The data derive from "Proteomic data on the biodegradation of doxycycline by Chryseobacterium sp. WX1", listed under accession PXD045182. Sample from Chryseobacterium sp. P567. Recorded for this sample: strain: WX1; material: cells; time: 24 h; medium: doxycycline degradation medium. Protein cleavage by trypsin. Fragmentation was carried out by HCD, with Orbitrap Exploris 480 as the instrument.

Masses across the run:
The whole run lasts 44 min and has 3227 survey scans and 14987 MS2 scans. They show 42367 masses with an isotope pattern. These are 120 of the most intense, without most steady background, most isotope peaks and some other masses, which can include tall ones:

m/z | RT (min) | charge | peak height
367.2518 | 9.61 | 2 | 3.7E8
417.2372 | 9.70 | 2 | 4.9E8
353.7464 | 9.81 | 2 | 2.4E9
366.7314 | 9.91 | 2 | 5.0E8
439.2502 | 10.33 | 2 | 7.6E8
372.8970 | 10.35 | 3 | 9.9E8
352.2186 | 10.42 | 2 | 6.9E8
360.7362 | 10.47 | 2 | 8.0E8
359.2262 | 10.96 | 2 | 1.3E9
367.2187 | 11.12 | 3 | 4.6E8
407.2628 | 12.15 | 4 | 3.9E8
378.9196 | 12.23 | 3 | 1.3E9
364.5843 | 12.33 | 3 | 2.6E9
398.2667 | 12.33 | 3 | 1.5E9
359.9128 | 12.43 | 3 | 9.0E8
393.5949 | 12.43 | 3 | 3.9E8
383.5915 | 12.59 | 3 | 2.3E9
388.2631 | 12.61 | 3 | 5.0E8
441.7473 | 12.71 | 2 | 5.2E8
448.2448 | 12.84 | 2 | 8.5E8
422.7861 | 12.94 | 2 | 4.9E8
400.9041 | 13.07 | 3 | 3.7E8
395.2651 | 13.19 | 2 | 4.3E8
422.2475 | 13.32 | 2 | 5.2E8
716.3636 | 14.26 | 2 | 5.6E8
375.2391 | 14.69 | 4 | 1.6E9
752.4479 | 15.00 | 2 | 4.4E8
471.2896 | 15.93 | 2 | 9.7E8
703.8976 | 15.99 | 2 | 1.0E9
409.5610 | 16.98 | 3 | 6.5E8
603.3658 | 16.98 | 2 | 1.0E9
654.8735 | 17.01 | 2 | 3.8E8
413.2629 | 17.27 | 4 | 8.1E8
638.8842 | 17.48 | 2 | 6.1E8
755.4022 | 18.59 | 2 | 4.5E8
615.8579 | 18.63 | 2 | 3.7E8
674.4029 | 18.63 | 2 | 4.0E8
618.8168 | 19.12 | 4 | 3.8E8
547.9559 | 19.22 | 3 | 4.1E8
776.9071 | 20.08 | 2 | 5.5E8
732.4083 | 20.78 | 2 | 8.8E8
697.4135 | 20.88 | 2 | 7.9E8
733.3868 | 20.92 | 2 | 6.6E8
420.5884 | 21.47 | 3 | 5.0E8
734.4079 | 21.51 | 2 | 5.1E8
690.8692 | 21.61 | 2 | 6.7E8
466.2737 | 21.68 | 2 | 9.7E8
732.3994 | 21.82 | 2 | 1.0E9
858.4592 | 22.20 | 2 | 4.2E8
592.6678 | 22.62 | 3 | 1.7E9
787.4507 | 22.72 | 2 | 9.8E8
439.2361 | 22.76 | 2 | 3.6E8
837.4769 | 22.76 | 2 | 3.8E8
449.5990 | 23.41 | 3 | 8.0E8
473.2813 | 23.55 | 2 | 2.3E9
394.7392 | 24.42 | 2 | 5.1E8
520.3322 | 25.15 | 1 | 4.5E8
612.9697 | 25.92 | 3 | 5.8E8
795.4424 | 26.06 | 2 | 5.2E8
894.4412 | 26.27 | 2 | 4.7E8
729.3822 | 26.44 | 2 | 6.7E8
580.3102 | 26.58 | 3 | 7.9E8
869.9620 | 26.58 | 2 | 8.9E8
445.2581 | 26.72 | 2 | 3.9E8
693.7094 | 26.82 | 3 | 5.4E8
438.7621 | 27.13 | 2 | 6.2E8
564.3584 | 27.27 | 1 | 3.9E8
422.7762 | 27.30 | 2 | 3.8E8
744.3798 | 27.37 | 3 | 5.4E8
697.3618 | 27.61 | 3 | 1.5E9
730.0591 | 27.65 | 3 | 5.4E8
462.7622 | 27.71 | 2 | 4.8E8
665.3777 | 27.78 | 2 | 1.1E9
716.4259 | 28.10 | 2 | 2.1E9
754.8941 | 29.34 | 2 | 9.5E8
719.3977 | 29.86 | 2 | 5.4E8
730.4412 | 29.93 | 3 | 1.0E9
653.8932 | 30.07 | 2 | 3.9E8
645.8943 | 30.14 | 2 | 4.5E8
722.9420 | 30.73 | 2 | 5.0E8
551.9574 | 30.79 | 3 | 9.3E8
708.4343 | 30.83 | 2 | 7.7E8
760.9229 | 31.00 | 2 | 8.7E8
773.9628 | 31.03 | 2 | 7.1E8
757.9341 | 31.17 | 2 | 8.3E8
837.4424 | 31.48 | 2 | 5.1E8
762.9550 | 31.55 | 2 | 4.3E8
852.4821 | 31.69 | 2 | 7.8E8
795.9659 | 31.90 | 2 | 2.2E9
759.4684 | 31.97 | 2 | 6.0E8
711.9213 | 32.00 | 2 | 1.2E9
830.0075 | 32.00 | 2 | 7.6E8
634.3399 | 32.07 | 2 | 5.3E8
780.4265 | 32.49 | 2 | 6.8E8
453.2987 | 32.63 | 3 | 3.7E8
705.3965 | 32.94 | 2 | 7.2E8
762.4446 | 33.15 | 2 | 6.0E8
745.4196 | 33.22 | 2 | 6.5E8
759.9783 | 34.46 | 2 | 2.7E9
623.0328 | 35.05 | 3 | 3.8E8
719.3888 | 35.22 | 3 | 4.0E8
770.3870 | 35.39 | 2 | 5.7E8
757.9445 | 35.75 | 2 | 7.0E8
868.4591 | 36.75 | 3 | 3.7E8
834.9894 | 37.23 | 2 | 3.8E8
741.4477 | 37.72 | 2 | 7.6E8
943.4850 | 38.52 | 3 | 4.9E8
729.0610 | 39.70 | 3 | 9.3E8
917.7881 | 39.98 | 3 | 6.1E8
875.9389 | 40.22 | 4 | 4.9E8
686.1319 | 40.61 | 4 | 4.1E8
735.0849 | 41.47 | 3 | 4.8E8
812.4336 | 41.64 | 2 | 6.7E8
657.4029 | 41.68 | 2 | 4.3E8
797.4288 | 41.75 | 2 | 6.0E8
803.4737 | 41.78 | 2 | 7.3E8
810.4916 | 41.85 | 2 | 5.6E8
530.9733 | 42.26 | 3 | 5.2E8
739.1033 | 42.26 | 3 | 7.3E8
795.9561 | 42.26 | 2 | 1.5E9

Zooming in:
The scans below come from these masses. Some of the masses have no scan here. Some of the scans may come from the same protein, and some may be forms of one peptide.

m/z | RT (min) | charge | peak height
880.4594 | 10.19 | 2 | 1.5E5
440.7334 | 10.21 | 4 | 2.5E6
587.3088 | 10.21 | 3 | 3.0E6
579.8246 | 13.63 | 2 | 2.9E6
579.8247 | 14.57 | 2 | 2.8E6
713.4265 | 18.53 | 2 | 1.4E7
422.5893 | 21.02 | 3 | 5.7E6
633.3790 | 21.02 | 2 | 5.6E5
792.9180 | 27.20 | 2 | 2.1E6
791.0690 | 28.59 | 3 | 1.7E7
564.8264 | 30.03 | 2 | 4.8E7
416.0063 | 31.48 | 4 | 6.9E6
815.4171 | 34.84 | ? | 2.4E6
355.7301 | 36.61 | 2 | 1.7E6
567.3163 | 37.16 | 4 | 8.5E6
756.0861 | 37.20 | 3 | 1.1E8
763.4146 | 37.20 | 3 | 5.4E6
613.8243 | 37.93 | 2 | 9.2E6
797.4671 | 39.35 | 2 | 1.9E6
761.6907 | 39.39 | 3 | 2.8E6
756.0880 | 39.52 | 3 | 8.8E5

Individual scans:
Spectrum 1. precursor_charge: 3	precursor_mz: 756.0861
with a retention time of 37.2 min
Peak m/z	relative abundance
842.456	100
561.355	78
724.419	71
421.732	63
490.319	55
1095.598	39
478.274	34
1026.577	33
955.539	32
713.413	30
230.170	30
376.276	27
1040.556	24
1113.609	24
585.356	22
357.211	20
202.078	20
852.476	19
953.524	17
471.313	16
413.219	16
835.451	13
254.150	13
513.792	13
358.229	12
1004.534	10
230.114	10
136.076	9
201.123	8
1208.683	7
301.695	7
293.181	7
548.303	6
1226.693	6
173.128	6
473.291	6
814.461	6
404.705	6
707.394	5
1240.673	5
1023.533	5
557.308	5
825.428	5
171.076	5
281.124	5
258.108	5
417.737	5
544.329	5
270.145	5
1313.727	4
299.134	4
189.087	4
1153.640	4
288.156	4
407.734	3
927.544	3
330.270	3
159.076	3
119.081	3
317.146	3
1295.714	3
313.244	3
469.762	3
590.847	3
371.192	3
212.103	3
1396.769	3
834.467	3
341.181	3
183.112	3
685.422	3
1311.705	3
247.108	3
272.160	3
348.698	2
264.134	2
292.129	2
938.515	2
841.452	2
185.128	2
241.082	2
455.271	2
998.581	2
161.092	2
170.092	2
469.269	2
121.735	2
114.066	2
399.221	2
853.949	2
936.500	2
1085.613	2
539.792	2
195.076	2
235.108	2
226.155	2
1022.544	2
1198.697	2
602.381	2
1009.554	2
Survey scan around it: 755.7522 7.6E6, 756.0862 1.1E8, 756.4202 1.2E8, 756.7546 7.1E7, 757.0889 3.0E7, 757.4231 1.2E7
Assigned peaks: 376.276 -> y1, 490.319 -> y2, 561.355 -> y3, 724.419 -> y4, 852.476 -> y5, 953.524 -> y6, 1040.556 -> y7, 1153.640 -> y8, 1240.673 -> y9, 1311.705 -> y10, 841.452 -> y13^2, 358.229 -> b1, 471.313 -> b2, 585.356 -> b3, 713.413 -> b4, 842.456 -> b5, 955.539 -> b6, 1026.577 -> b7, 1113.609 -> b8, 1226.693 -> b9, 1313.727 -> b10, 473.291 -> y2-17, 544.329 -> y3-17, 707.394 -> y4-17, 835.451 -> y5-17, 936.500 -> y6-17, 1022.544 -> y7-18, 1023.533 -> y7-17, 825.428 -> b5-17, 938.515 -> b6-17, 1009.554 -> b7-17, 1095.598 -> b8-18, 1208.683 -> b9-18, 1295.714 -> b10-18, 1396.769 -> b11-18, 685.422 -> a4, 814.461 -> a5, 927.544 -> a6, 998.581 -> a7, 1085.613 -> a8, 1198.697 -> a9, 159.076 -> internal AS, 161.092 -> internal ST-28, 171.076 -> internal ST-18, 173.128 -> internal SL-28, 183.112 -> internal SL-18, 185.128 -> internal LA, 189.087 -> internal ST, 201.123 -> internal SL, 212.103 -> internal TQ-18, 230.114 -> internal TQ, 235.108 -> internal YA, 254.150 -> internal LAS-18, 258.108 -> internal QE, 264.134 -> internal QY-28, 270.145 -> internal SLS-18, 272.160 -> internal LAS, 288.156 -> internal SLS, 292.129 -> internal QY, 299.134 -> internal STQ-18, 317.146 -> internal STQ, 371.192 -> internal QEL, 136.076 -> imm(Y), 230.170 -> tag ion
Top candidate: (tmt)-QLNQELASLSTQYANK(tmt)
ID confidence: 99%

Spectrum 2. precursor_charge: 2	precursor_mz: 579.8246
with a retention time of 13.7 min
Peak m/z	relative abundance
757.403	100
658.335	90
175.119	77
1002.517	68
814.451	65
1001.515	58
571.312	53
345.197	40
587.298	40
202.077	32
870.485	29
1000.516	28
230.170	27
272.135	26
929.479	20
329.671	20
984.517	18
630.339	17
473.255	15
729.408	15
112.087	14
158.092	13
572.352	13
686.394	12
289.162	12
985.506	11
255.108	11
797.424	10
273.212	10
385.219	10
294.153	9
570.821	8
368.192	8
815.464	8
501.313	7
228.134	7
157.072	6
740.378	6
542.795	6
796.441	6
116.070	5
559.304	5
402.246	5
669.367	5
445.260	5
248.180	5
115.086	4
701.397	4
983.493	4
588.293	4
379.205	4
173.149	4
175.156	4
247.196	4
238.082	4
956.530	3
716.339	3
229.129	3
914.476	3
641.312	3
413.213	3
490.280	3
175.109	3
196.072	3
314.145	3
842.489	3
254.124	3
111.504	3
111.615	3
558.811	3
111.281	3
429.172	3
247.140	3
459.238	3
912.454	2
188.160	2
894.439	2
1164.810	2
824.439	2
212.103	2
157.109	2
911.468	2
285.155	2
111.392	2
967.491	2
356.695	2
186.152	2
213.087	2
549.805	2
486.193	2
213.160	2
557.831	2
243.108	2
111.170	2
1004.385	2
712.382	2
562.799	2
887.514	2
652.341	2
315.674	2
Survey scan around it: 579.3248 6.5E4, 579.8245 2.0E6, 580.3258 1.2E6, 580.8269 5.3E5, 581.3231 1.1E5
Assigned peaks: 175.119 -> y1, 289.162 -> y2, 402.246 -> y3, 501.313 -> y4, 572.352 -> y5, 686.394 -> y6, 814.451 -> y7, 345.197 -> b1, 473.255 -> b2, 587.298 -> b3, 658.335 -> b4, 757.403 -> b5, 870.485 -> b6, 157.109 -> y1-18, 158.092 -> y1-17, 272.135 -> y2-17, 385.219 -> y3-17, 669.367 -> y6-17, 797.424 -> y7-17, 641.312 -> b4-17, 740.378 -> b5-17, 445.260 -> a2, 559.304 -> a3, 630.339 -> a4, 729.408 -> a5, 842.489 -> a6, 570.821 -> precursor-18^2, 571.312 -> precursor-17^2, 213.160 -> internal VI, 228.134 -> internal IN, 243.108 -> internal QN, 285.155 -> internal NAV, 314.145 -> internal QNA, 413.213 -> internal QNAV, 112.087 -> imm(R-17), 230.170 -> tag ion
Top candidate: (tmt)-N(deam)QNAVINR
ID confidence: 99%

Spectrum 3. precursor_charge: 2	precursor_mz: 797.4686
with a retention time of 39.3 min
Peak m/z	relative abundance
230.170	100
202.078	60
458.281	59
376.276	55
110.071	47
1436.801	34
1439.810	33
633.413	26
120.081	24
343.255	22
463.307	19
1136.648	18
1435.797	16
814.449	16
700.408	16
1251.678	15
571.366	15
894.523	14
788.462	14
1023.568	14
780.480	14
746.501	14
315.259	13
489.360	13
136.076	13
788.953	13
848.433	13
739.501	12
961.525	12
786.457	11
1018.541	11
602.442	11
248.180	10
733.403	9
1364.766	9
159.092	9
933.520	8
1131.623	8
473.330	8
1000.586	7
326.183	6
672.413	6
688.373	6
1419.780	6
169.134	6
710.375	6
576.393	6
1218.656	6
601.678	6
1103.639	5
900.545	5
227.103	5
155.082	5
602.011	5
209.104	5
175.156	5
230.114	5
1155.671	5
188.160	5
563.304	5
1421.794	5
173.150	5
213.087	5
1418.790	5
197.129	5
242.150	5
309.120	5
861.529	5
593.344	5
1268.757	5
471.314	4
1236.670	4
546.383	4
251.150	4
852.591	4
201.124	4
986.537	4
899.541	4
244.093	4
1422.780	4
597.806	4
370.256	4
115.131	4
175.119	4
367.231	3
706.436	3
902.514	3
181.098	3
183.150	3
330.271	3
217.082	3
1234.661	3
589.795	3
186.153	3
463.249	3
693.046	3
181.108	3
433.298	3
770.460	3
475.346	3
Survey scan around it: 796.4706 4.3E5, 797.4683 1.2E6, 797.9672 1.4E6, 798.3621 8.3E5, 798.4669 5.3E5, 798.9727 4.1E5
Assigned peaks: 376.276 -> y1, 463.307 -> y2, 576.393 -> y3, 633.413 -> y4, 780.480 -> y5, 894.523 -> y6, 1023.568 -> y7, 1136.648 -> y8, 1251.678 -> y9, 343.255 -> b1, 458.281 -> b2, 571.366 -> b3, 700.408 -> b4, 814.449 -> b5, 961.525 -> b6, 1018.541 -> b7, 1131.623 -> b8, 1218.656 -> b9, 1234.661 -> y9-17, 315.259 -> a1, 672.413 -> a4, 786.457 -> a5, 933.520 -> a6, 788.462 -> precursor-18^2, 788.953 -> precursor-17^2, 120.081 -> imm(F), 230.170 -> tag ion
Top candidate: (tmt)-LDIENFGLSK(tmt)
ID confidence: 99%

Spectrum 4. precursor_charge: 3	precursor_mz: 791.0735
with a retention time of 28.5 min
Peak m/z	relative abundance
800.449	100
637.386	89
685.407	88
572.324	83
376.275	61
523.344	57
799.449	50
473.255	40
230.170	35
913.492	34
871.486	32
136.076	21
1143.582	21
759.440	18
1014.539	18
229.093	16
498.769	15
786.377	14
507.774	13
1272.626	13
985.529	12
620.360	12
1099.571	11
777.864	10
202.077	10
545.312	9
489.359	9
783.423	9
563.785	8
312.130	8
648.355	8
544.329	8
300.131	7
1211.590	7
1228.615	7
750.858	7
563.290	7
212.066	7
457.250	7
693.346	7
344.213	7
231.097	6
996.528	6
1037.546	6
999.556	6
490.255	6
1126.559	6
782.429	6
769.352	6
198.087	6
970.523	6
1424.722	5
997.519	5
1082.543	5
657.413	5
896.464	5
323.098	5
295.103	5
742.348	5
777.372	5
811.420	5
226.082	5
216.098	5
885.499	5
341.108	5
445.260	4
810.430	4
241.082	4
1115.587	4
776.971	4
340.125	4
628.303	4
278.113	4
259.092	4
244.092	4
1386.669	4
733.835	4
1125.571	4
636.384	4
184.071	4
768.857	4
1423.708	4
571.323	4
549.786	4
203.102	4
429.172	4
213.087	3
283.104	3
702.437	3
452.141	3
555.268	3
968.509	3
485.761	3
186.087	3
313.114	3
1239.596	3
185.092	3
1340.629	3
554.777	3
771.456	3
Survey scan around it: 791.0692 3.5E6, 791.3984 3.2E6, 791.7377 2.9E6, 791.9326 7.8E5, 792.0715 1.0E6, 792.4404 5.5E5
Assigned peaks: 376.275 -> y1, 523.344 -> y2, 637.386 -> y3, 800.449 -> y4, 871.486 -> y5, 985.529 -> y6, 1099.571 -> y7, 1228.615 -> y8, 344.213 -> b1, 473.255 -> b2, 572.324 -> b3, 685.407 -> b4, 799.449 -> b5, 913.492 -> b6, 1014.539 -> b7, 1143.582 -> b8, 1272.626 -> b9, 1386.669 -> b10, 620.360 -> y3-17, 783.423 -> y4-17, 968.509 -> y6-17, 1082.543 -> y7-17, 1211.590 -> y8-17, 1340.629 -> y9-17, 777.864 -> y11-18^2, 782.429 -> b5-17, 896.464 -> b6-17, 996.528 -> b7-18, 997.519 -> b7-17, 1125.571 -> b8-18, 1126.559 -> b8-17, 445.260 -> a2, 544.329 -> a3, 657.413 -> a4, 771.456 -> a5, 885.499 -> a6, 1115.587 -> a8, 186.087 -> internal NA, 198.087 -> internal NT-18, 203.102 -> internal TE-28, 213.087 -> internal TE-18, 216.098 -> internal NT, 226.082 -> internal EN-18, 229.093 -> internal NN, 231.097 -> internal TE, 241.082 -> internal EE-18, 244.092 -> internal EN, 259.092 -> internal EE, 278.113 -> internal YN, 300.131 -> internal NNA, 429.172 -> internal ENNA, 136.076 -> imm(Y), 230.170 -> tag ion
Top candidate: (tmt)-NEVINNTEENNAYNFK(tmt)
ID confidence: 90%

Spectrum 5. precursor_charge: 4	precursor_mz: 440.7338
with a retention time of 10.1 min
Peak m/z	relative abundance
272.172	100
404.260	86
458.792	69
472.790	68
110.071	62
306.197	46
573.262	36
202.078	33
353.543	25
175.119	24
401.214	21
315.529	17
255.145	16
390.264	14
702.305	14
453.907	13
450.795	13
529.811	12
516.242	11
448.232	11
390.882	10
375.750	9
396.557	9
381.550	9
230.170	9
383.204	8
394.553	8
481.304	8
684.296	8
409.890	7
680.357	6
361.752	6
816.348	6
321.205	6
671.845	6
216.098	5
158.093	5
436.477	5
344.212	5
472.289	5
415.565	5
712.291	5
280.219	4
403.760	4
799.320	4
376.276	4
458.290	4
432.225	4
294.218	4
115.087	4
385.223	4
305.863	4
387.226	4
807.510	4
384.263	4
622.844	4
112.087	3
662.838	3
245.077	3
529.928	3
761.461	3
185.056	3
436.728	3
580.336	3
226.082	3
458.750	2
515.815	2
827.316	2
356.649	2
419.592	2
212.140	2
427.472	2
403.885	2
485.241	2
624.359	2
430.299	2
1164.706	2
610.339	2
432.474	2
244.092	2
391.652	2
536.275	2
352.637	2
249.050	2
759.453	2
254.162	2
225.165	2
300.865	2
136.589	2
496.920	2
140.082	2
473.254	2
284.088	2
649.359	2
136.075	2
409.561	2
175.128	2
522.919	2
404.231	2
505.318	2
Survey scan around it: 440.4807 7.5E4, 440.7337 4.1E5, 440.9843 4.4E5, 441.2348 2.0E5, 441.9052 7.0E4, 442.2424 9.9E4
Assigned peaks: 175.119 -> y1, 272.172 -> y2, 136.589 -> y2^2, 401.214 -> y3, 516.242 -> y4, 573.262 -> y5, 702.305 -> y6, 816.348 -> y7, 294.218 -> b1^2, 375.750 -> b2^2, 807.510 -> b3, 404.260 -> b3^2, 472.790 -> b4^2, 315.529 -> b4^3, 529.811 -> b5^2, 353.543 -> b5^3, 396.557 -> b6^3, 622.844 -> b7^2, 415.565 -> b7^3, 680.357 -> b8^2, 453.907 -> b8^3, 496.920 -> b9^3, 158.093 -> y1-17, 254.162 -> y2-18, 255.145 -> y2-17, 383.204 -> y3-18, 684.296 -> y6-18, 799.320 -> y7-17, 671.845 -> b8-17^2, 436.477 -> precursor-17^4, 216.098 -> internal NE-28, 226.082 -> internal NE-18, 244.092 -> internal NE, 245.077 -> internal DE, 110.071 -> imm(H), 112.087 -> imm(R-17), 136.075 -> imm(Y), 230.170 -> tag ion, 436.728 -> precursor-17^4 isotope
Top candidate: (tmt)-K(tmt)YGHNEGDEPR
ID confidence: 99%

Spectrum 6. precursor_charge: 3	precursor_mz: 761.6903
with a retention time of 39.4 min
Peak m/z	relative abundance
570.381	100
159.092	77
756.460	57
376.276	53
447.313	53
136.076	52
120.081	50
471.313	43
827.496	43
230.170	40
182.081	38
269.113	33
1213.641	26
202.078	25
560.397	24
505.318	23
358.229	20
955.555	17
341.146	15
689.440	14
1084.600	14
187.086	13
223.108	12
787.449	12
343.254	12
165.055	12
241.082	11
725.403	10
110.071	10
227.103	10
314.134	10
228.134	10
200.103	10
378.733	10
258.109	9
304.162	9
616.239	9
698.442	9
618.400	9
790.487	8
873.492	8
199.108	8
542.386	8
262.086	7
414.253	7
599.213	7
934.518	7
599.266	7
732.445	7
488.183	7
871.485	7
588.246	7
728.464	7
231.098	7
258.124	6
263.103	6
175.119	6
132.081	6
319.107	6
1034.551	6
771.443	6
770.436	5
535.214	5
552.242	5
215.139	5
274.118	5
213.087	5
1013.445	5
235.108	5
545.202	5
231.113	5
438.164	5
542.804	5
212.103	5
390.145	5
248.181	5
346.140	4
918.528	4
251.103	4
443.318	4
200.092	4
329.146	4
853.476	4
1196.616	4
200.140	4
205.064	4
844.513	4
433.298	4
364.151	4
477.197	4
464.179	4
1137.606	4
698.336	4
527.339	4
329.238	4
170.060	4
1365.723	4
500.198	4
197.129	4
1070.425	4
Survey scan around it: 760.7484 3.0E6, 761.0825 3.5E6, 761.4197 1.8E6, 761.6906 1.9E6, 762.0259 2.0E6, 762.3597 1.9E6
Assigned peaks: 182.081 -> y1, 269.113 -> y2, 1070.425 -> y9, 358.229 -> b1, 471.313 -> b2, 570.381 -> b3, 756.460 -> b4, 827.496 -> b5, 955.555 -> b6, 1084.600 -> b7, 1213.641 -> b8, 251.103 -> y2-18, 1196.616 -> b8-17, 443.318 -> a2, 542.386 -> a3, 728.464 -> a4, 199.108 -> internal EP-28, 200.103 -> internal AQ, 205.064 -> internal M(ox)G, 227.103 -> internal EP, 258.109 -> internal QE, 258.124 -> internal WA, 262.086 -> internal NM(ox), 274.118 -> internal WS, 319.107 -> internal NM(ox)G, 329.146 -> internal AQE, 341.146 -> internal PEN, 390.145 -> internal NM(ox)GA, 488.183 -> internal PENM(ox), 545.202 -> internal PENM(ox)G, 616.239 -> internal PENM(ox)GA, 136.076 -> imm(Y), 159.092 -> imm(W), 230.170 -> tag ion
Top candidate: (tmt)-QLVWAQEEPENM(ox)GAWSY
ID confidence: 75%
Runners-up: (tmt)-QLVWAQEEPENMGAW(ox)SY, probability 15%; (tmt)-QLVWAQEEP(ox)ENMGAWSY, probability 5%

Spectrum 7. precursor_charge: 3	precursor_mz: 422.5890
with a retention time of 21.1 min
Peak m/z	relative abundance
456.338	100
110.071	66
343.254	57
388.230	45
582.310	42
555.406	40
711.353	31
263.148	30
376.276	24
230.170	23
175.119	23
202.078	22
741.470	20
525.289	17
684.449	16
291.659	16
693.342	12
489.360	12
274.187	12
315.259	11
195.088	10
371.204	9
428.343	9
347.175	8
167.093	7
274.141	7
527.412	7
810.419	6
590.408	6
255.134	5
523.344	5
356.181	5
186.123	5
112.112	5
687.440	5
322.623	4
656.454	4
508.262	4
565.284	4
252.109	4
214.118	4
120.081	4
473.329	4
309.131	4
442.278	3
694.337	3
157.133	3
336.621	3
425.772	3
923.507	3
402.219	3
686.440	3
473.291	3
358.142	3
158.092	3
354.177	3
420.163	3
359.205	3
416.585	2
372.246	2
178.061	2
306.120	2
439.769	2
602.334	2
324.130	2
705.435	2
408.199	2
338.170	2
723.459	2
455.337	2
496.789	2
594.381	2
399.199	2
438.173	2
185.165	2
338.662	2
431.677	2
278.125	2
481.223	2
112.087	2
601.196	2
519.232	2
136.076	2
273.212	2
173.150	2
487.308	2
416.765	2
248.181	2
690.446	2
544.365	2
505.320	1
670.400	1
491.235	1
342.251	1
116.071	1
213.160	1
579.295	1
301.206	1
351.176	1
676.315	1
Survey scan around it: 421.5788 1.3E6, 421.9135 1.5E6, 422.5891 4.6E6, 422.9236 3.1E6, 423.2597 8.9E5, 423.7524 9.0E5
Assigned peaks: 175.119 -> y1, 274.187 -> y2, 388.230 -> y3, 525.289 -> y4, 263.148 -> y4^2, 582.310 -> y5, 291.659 -> y5^2, 711.353 -> y6, 356.181 -> y6^2, 810.419 -> y7, 923.507 -> y8, 343.254 -> b1, 456.338 -> b2, 555.406 -> b3, 684.449 -> b4, 741.470 -> b5, 439.769 -> b6^2, 496.789 -> b7^2, 158.092 -> y1-17, 371.204 -> y3-17, 508.262 -> y4-17, 565.284 -> y5-17, 693.342 -> y6-18, 347.175 -> y6-18^2, 723.459 -> b5-18, 315.259 -> a1, 428.343 -> a2, 527.412 -> a3, 656.454 -> a4, 416.585 -> precursor-18^3, 167.093 -> internal GH-28, 185.165 -> internal LV-28, 186.123 -> internal NV-28, 195.088 -> internal GH, 213.160 -> internal LV, 214.118 -> internal NV, 252.109 -> internal HN, 306.120 -> internal EGH-18, 309.131 -> internal GHN, 324.130 -> internal EGH, 351.176 -> internal HNV, 408.199 -> internal GHNV, 438.173 -> internal EGHN, 110.071 -> imm(H), 112.087 -> imm(R-17), 230.170 -> tag ion
Top candidate: (tmt)-LLVEGHNVR
ID confidence: 99%

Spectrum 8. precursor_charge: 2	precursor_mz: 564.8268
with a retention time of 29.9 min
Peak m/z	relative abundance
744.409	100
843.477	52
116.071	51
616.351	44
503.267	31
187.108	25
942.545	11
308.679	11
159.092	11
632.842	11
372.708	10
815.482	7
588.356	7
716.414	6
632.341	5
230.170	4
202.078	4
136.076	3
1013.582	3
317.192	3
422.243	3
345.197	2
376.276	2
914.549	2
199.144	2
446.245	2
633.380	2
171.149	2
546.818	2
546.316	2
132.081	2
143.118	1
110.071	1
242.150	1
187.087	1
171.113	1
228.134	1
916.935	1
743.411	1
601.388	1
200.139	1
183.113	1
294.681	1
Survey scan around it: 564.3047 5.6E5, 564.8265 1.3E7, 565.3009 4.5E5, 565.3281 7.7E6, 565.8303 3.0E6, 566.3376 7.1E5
Assigned peaks: 116.071 -> y1, 187.108 -> y2, 345.197 -> b1, 446.245 -> b2, 503.267 -> b3, 616.351 -> b4, 744.409 -> b5, 843.477 -> b6, 942.545 -> b7, 1013.582 -> b8, 588.356 -> a4, 716.414 -> a5, 815.482 -> a6, 914.549 -> a7, 143.118 -> internal GI-28, 171.113 -> internal GI, 171.149 -> internal VV-28, 199.144 -> internal VV, 200.139 -> internal QV-28, 228.134 -> internal QV, 242.150 -> internal IQ, 230.170 -> tag ion
Top candidate: (tmt)-DTGIQVVAP
ID confidence: 99%

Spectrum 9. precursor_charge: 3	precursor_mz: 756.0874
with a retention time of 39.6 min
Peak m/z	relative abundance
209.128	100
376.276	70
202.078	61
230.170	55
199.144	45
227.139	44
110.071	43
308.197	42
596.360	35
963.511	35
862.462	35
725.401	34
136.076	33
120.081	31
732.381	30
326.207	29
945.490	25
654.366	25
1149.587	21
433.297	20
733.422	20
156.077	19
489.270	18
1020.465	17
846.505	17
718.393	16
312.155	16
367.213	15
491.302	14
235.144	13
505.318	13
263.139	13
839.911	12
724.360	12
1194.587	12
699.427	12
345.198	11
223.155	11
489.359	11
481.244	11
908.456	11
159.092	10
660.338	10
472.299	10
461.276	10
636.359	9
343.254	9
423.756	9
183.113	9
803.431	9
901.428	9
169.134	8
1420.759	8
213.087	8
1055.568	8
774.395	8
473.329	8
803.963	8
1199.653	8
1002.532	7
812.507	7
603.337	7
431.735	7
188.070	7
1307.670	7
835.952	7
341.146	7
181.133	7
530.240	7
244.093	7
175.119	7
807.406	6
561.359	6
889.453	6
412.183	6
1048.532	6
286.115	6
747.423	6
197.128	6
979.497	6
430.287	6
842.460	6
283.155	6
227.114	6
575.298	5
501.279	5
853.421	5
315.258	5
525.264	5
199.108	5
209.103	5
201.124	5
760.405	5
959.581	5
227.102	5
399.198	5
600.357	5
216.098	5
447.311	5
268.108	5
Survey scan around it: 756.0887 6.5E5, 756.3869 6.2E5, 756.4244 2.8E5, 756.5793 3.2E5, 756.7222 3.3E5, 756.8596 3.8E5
Assigned peaks: 489.359 -> y2, 846.505 -> y5, 423.756 -> y5^2, 959.581 -> y6, 803.963 -> y12^2, 345.198 -> b1, 660.338 -> b4, 807.406 -> b5, 908.456 -> b6, 979.497 -> b7, 1194.587 -> b9, 1307.670 -> b10, 1420.759 -> b11, 889.453 -> b14^2, 430.287 -> a2, 110.071 -> imm(H), 120.081 -> imm(F), 136.076 -> imm(Y), 230.170 -> tag ion
Top candidate: (tmt)-DISDFTASQLIHYGK(tmt)I
ID confidence: 75%

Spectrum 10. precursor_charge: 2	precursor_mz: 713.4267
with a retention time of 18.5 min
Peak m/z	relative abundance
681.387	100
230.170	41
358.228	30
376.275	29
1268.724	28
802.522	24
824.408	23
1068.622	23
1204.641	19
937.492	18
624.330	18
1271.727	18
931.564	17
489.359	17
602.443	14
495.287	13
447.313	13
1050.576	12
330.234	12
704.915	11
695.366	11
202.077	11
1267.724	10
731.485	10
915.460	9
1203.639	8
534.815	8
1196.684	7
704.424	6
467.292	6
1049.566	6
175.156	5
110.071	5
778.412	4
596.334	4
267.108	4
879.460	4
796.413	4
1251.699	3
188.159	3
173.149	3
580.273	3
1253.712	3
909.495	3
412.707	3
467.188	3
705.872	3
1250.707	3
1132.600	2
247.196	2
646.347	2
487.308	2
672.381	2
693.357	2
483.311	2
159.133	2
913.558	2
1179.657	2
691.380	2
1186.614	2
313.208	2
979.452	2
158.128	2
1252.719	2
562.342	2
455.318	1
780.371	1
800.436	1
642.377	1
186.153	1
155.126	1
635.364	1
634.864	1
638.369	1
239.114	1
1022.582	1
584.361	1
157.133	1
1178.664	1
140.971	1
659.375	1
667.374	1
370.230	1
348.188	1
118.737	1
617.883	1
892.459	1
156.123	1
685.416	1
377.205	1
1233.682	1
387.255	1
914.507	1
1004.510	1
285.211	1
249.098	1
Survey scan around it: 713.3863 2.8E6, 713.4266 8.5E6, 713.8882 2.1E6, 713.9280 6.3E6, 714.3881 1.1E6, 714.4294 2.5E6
Assigned peaks: 376.275 -> y1, 489.359 -> y2, 602.443 -> y3, 731.485 -> y4, 802.522 -> y5, 931.564 -> y6, 1068.622 -> y7, 534.815 -> y7^2, 358.228 -> b1, 495.287 -> b2, 624.330 -> b3, 695.366 -> b4, 348.188 -> b4^2, 824.408 -> b5, 412.707 -> b5^2, 937.492 -> b6, 1050.576 -> b7, 913.558 -> y6-18, 330.234 -> a1, 467.292 -> a2, 596.334 -> a3, 667.374 -> a4, 796.413 -> a5, 909.495 -> a6, 1022.582 -> a7, 704.424 -> precursor-18^2, 704.915 -> precursor-17^2, 239.114 -> internal HE-28, 249.098 -> internal HE-18, 267.108 -> internal HE, 467.188 -> internal HEAE, 110.071 -> imm(H), 230.170 -> tag ion
Top candidate: (tmt)-QHEAEIIK(tmt)
ID confidence: 99%

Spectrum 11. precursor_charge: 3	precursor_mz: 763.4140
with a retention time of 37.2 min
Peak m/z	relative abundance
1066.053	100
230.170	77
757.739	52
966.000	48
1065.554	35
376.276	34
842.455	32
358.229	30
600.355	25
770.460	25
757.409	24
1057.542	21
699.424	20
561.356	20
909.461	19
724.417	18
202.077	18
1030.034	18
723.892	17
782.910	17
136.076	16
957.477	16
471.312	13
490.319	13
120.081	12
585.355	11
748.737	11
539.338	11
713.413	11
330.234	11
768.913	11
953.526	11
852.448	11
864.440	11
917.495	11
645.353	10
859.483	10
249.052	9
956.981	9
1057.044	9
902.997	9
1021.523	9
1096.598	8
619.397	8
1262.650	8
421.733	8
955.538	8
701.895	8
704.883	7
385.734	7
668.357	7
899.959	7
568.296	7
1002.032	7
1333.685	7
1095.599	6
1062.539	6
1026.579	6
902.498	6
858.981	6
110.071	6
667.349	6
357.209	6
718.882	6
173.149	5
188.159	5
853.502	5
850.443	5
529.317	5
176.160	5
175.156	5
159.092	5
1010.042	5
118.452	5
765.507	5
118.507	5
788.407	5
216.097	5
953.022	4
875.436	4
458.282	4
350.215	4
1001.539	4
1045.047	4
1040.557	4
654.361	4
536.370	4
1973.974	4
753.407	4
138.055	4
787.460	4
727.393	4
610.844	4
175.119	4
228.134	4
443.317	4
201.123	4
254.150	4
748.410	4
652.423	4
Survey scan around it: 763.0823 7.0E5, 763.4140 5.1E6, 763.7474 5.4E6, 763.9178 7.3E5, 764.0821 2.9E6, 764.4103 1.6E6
Assigned peaks: none
Top candidate: no reliable match

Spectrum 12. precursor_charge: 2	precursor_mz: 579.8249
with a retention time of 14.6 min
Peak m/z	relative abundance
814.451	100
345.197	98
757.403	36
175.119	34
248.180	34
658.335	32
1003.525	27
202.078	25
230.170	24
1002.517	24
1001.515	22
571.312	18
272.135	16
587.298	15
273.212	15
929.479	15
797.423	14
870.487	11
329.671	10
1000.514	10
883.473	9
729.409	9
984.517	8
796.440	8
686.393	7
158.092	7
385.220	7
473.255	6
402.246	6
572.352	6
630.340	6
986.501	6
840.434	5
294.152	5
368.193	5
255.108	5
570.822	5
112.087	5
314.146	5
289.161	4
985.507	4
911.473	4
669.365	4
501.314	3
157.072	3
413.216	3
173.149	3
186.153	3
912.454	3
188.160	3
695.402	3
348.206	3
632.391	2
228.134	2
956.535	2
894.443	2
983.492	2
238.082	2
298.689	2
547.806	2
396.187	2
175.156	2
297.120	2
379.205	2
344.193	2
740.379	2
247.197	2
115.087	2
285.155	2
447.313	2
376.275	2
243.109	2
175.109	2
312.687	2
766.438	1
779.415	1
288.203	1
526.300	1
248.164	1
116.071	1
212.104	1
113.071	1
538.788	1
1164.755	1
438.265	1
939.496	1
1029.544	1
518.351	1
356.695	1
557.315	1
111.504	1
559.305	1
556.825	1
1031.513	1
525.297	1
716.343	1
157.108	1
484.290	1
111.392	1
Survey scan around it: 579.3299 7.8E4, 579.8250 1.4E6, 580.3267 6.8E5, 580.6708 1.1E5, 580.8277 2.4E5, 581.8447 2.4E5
Same precursor as scan 2. The peaks in common include that scan's b6, y1, y2, y3, y4, y5, y6 and y7.
Assigned peaks: 175.119 -> y1, 289.161 -> y2, 402.246 -> y3, 501.314 -> y4, 572.352 -> y5, 686.393 -> y6, 814.451 -> y7, 345.197 -> b1, 473.255 -> b2, 587.298 -> b3, 658.335 -> b4, 757.403 -> b5, 870.487 -> b6, 157.108 -> y1-18, 158.092 -> y1-17, 272.135 -> y2-17, 385.220 -> y3-17, 484.290 -> y4-17, 669.365 -> y6-17, 797.423 -> y7-17, 740.379 -> b5-17, 559.305 -> a3, 630.340 -> a4, 729.409 -> a5, 570.822 -> precursor-18^2, 571.312 -> precursor-17^2, 228.134 -> internal IN, 243.109 -> internal QN, 285.155 -> internal NAV, 314.146 -> internal QNA, 413.216 -> internal QNAV, 112.087 -> imm(R-17), 230.170 -> tag ion
Top candidate: (tmt)-N(deam)QNAVINR
ID confidence: 99%

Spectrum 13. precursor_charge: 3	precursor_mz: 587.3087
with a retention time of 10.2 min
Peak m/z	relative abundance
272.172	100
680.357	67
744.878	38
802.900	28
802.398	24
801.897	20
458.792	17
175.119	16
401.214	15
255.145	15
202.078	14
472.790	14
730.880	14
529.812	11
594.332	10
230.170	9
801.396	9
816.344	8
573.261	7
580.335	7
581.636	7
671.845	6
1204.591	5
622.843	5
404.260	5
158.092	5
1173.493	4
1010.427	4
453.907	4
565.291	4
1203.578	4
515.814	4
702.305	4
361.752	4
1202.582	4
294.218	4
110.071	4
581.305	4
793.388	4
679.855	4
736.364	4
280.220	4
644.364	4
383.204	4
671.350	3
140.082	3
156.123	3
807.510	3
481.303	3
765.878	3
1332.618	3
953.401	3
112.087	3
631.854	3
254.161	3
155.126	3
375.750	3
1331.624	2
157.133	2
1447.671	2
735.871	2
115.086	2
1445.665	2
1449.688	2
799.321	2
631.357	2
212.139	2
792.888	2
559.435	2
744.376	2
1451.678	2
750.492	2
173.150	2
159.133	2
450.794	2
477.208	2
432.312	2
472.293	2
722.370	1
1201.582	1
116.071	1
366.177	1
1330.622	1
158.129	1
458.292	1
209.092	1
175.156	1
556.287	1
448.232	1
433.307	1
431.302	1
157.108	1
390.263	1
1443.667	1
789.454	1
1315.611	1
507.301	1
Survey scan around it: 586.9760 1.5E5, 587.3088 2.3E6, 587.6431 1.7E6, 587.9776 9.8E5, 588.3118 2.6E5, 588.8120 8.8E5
The same neutral mass as scan 5, at another charge and at about the same time. Recurring here: that scan's b7^2, b8^2, y1, y2, y3, y5, y6 and y7.
Assigned peaks: 175.119 -> y1, 272.172 -> y2, 401.214 -> y3, 573.261 -> y5, 702.305 -> y6, 816.344 -> y7, 953.401 -> y8, 477.208 -> y8^2, 1010.427 -> y9, 1173.493 -> y10, 294.218 -> b1^2, 750.492 -> b2, 375.750 -> b2^2, 807.510 -> b3, 404.260 -> b3^2, 472.790 -> b4^2, 529.812 -> b5^2, 594.332 -> b6^2, 622.843 -> b7^2, 680.357 -> b8^2, 744.878 -> b9^2, 157.108 -> y1-18, 158.092 -> y1-17, 254.161 -> y2-18, 255.145 -> y2-17, 383.204 -> y3-18, 799.321 -> y7-17, 671.350 -> b8-18^2, 671.845 -> b8-17^2, 735.871 -> b9-18^2, 736.364 -> b9-17^2, 559.435 -> a1, 581.305 -> precursor-18^3, 581.636 -> precursor-17^3, 110.071 -> imm(H), 112.087 -> imm(R-17), 230.170 -> tag ion
Top candidate: (tmt)-K(tmt)YGHNEGDEPR
ID confidence: 99%

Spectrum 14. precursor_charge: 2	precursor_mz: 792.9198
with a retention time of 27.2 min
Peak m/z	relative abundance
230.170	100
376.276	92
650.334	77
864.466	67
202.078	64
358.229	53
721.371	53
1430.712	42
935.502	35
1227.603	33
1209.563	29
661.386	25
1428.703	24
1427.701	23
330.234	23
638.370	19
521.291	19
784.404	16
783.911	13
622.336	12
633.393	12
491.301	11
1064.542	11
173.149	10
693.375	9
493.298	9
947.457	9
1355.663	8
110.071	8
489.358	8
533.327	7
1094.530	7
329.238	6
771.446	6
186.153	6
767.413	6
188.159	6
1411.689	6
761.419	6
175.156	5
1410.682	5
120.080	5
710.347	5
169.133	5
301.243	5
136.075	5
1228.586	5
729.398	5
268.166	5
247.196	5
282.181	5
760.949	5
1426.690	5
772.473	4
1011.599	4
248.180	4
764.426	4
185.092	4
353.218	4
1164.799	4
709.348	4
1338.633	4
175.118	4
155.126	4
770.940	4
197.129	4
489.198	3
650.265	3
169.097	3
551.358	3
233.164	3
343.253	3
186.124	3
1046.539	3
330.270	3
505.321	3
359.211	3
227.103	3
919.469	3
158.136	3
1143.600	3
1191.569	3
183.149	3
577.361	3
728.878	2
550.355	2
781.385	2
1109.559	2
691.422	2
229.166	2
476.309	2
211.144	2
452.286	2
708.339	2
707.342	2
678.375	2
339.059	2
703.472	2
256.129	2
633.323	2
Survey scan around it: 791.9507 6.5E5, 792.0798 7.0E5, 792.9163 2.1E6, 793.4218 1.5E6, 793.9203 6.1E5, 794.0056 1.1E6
Assigned peaks: 376.276 -> y1, 491.301 -> y2, 638.370 -> y3, 767.413 -> y4, 864.466 -> y5, 935.502 -> y6, 1064.542 -> y7, 1227.603 -> y8, 358.229 -> b1, 521.291 -> b2, 650.334 -> b3, 721.371 -> b4, 947.457 -> b6, 1094.530 -> b7, 1209.563 -> b8, 1046.539 -> y7-18, 330.234 -> a1, 493.298 -> a2, 622.336 -> a3, 693.375 -> a4, 919.469 -> a6, 783.911 -> precursor-18^2, 784.404 -> precursor-17^2, 169.097 -> internal AP, 227.103 -> internal PE, 489.198 -> internal PEFD, 120.080 -> imm(F), 136.075 -> imm(Y), 230.170 -> tag ion
Top candidate: (tmt)-QYEAPEFDK(tmt)
ID confidence: 99%

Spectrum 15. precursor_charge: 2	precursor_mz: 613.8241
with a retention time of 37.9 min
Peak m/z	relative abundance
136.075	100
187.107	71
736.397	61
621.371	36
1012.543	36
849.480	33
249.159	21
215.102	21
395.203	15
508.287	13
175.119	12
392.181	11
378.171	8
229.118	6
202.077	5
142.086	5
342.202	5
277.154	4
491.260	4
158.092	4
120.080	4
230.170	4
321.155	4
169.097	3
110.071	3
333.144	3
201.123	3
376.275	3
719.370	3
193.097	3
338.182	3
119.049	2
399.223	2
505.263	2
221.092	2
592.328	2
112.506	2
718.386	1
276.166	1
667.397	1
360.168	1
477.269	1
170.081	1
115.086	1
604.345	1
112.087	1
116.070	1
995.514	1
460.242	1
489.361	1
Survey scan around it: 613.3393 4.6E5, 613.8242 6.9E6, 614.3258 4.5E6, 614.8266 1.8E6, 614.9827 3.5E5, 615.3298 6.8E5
Assigned peaks: 175.119 -> y1, 338.182 -> y2, 395.203 -> y3, 508.287 -> y4, 621.371 -> y5, 736.397 -> y6, 849.480 -> y7, 1012.543 -> y8, 215.102 -> b2, 158.092 -> y1-17, 321.155 -> y2-17, 491.260 -> y4-17, 604.345 -> y5-17, 718.386 -> y6-18, 995.514 -> y8-17, 187.107 -> a2, 193.097 -> internal GY-28, 201.123 -> internal ID-28, 221.092 -> internal GY, 229.118 -> internal ID, 249.159 -> internal YI-28, 277.154 -> internal YI, 342.202 -> internal IDL, 392.181 -> internal YID, 399.223 -> internal DLLG, 505.263 -> internal YIDL, 112.087 -> imm(R-17), 136.075 -> imm(Y)
Top candidate: DVYIDLLGYR
ID confidence: 99%

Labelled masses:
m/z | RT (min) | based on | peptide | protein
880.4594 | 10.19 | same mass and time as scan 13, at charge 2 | (tmt)-K(tmt)YGHNEGDEPR | oxoglutarate dehydrogenase (succinyl-transferring) (A0A411DKZ5)
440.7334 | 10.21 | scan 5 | (tmt)-K(tmt)YGHNEGDEPR | oxoglutarate dehydrogenase (succinyl-transferring) (A0A411DKZ5)
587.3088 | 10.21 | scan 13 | (tmt)-K(tmt)YGHNEGDEPR | oxoglutarate dehydrogenase (succinyl-transferring) (A0A411DKZ5)
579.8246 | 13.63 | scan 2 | (tmt)-N(deam)QNAVINR | oxoglutarate dehydrogenase (succinyl-transferring) (A0A411DKZ5)
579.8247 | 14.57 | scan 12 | (tmt)-N(deam)QNAVINR | oxoglutarate dehydrogenase (succinyl-transferring) (A0A411DKZ5)
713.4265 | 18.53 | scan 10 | (tmt)-QHEAEIIK(tmt) | M3 family peptidase (A0A411DPH5)
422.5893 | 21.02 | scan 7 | (tmt)-LLVEGHNVR | oxoglutarate dehydrogenase (succinyl-transferring) (A0A411DKZ5)
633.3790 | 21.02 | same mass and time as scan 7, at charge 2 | (tmt)-LLVEGHNVR | oxoglutarate dehydrogenase (succinyl-transferring) (A0A411DKZ5)
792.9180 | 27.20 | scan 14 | (tmt)-QYEAPEFDK(tmt) | M3 family peptidase (A0A411DPH5)
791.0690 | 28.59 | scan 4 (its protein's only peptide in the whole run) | (tmt)-NEVINNTEENNAYNFK(tmt) | Uncharacterized protein (A0A411DQR7) (rests on one peptide)
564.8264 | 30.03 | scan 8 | (tmt)-DTGIQVVAP | oxoglutarate dehydrogenase (succinyl-transferring) (A0A411DKZ5)
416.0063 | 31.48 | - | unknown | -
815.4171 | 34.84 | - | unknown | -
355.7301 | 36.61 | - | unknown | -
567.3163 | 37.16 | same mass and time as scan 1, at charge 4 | (tmt)-QLNQELASLSTQYANK(tmt) | M3 family peptidase (A0A411DPH5)
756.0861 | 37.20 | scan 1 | (tmt)-QLNQELASLSTQYANK(tmt) | M3 family peptidase (A0A411DPH5)
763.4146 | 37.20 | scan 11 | unknown | -
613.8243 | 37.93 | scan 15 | DVYIDLLGYR | oxoglutarate dehydrogenase (succinyl-transferring) (A0A411DKZ5)
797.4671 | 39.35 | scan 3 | (tmt)-LDIENFGLSK(tmt) | oxoglutarate dehydrogenase (succinyl-transferring) (A0A411DKZ5)
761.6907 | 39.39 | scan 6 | (tmt)-QLVWAQEEPENM(ox)GAWSY (site uncertain) | oxoglutarate dehydrogenase (succinyl-transferring) (A0A411DKZ5)
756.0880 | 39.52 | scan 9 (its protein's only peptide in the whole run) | (tmt)-DISDFTASQLIHYGK(tmt)I (uncertain) | 4-hydroxyproline epimerase (A0AAD0YRH1), if the peptide is right (rests on one peptide)

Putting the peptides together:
- Scans 1, 10 and 14: 3 peptides of M3 family peptidase (EU348_13950, A0A411DPH5, Chryseobacterium indologenes). These scans cover residues 50-58, 74-81 and 192-207 of its 713 residues.
- Scans 2, 3, 5, 6, 7, 8, 12, 13 and 15: 7 peptides of oxoglutarate dehydrogenase (succinyl-transferring) (EU348_07545, A0A411DKZ5, Chryseobacterium indologenes). These scans cover residues 119-128, 445-465, 607-615, 868-884, 891-899 and 916-923 of its 938 residues.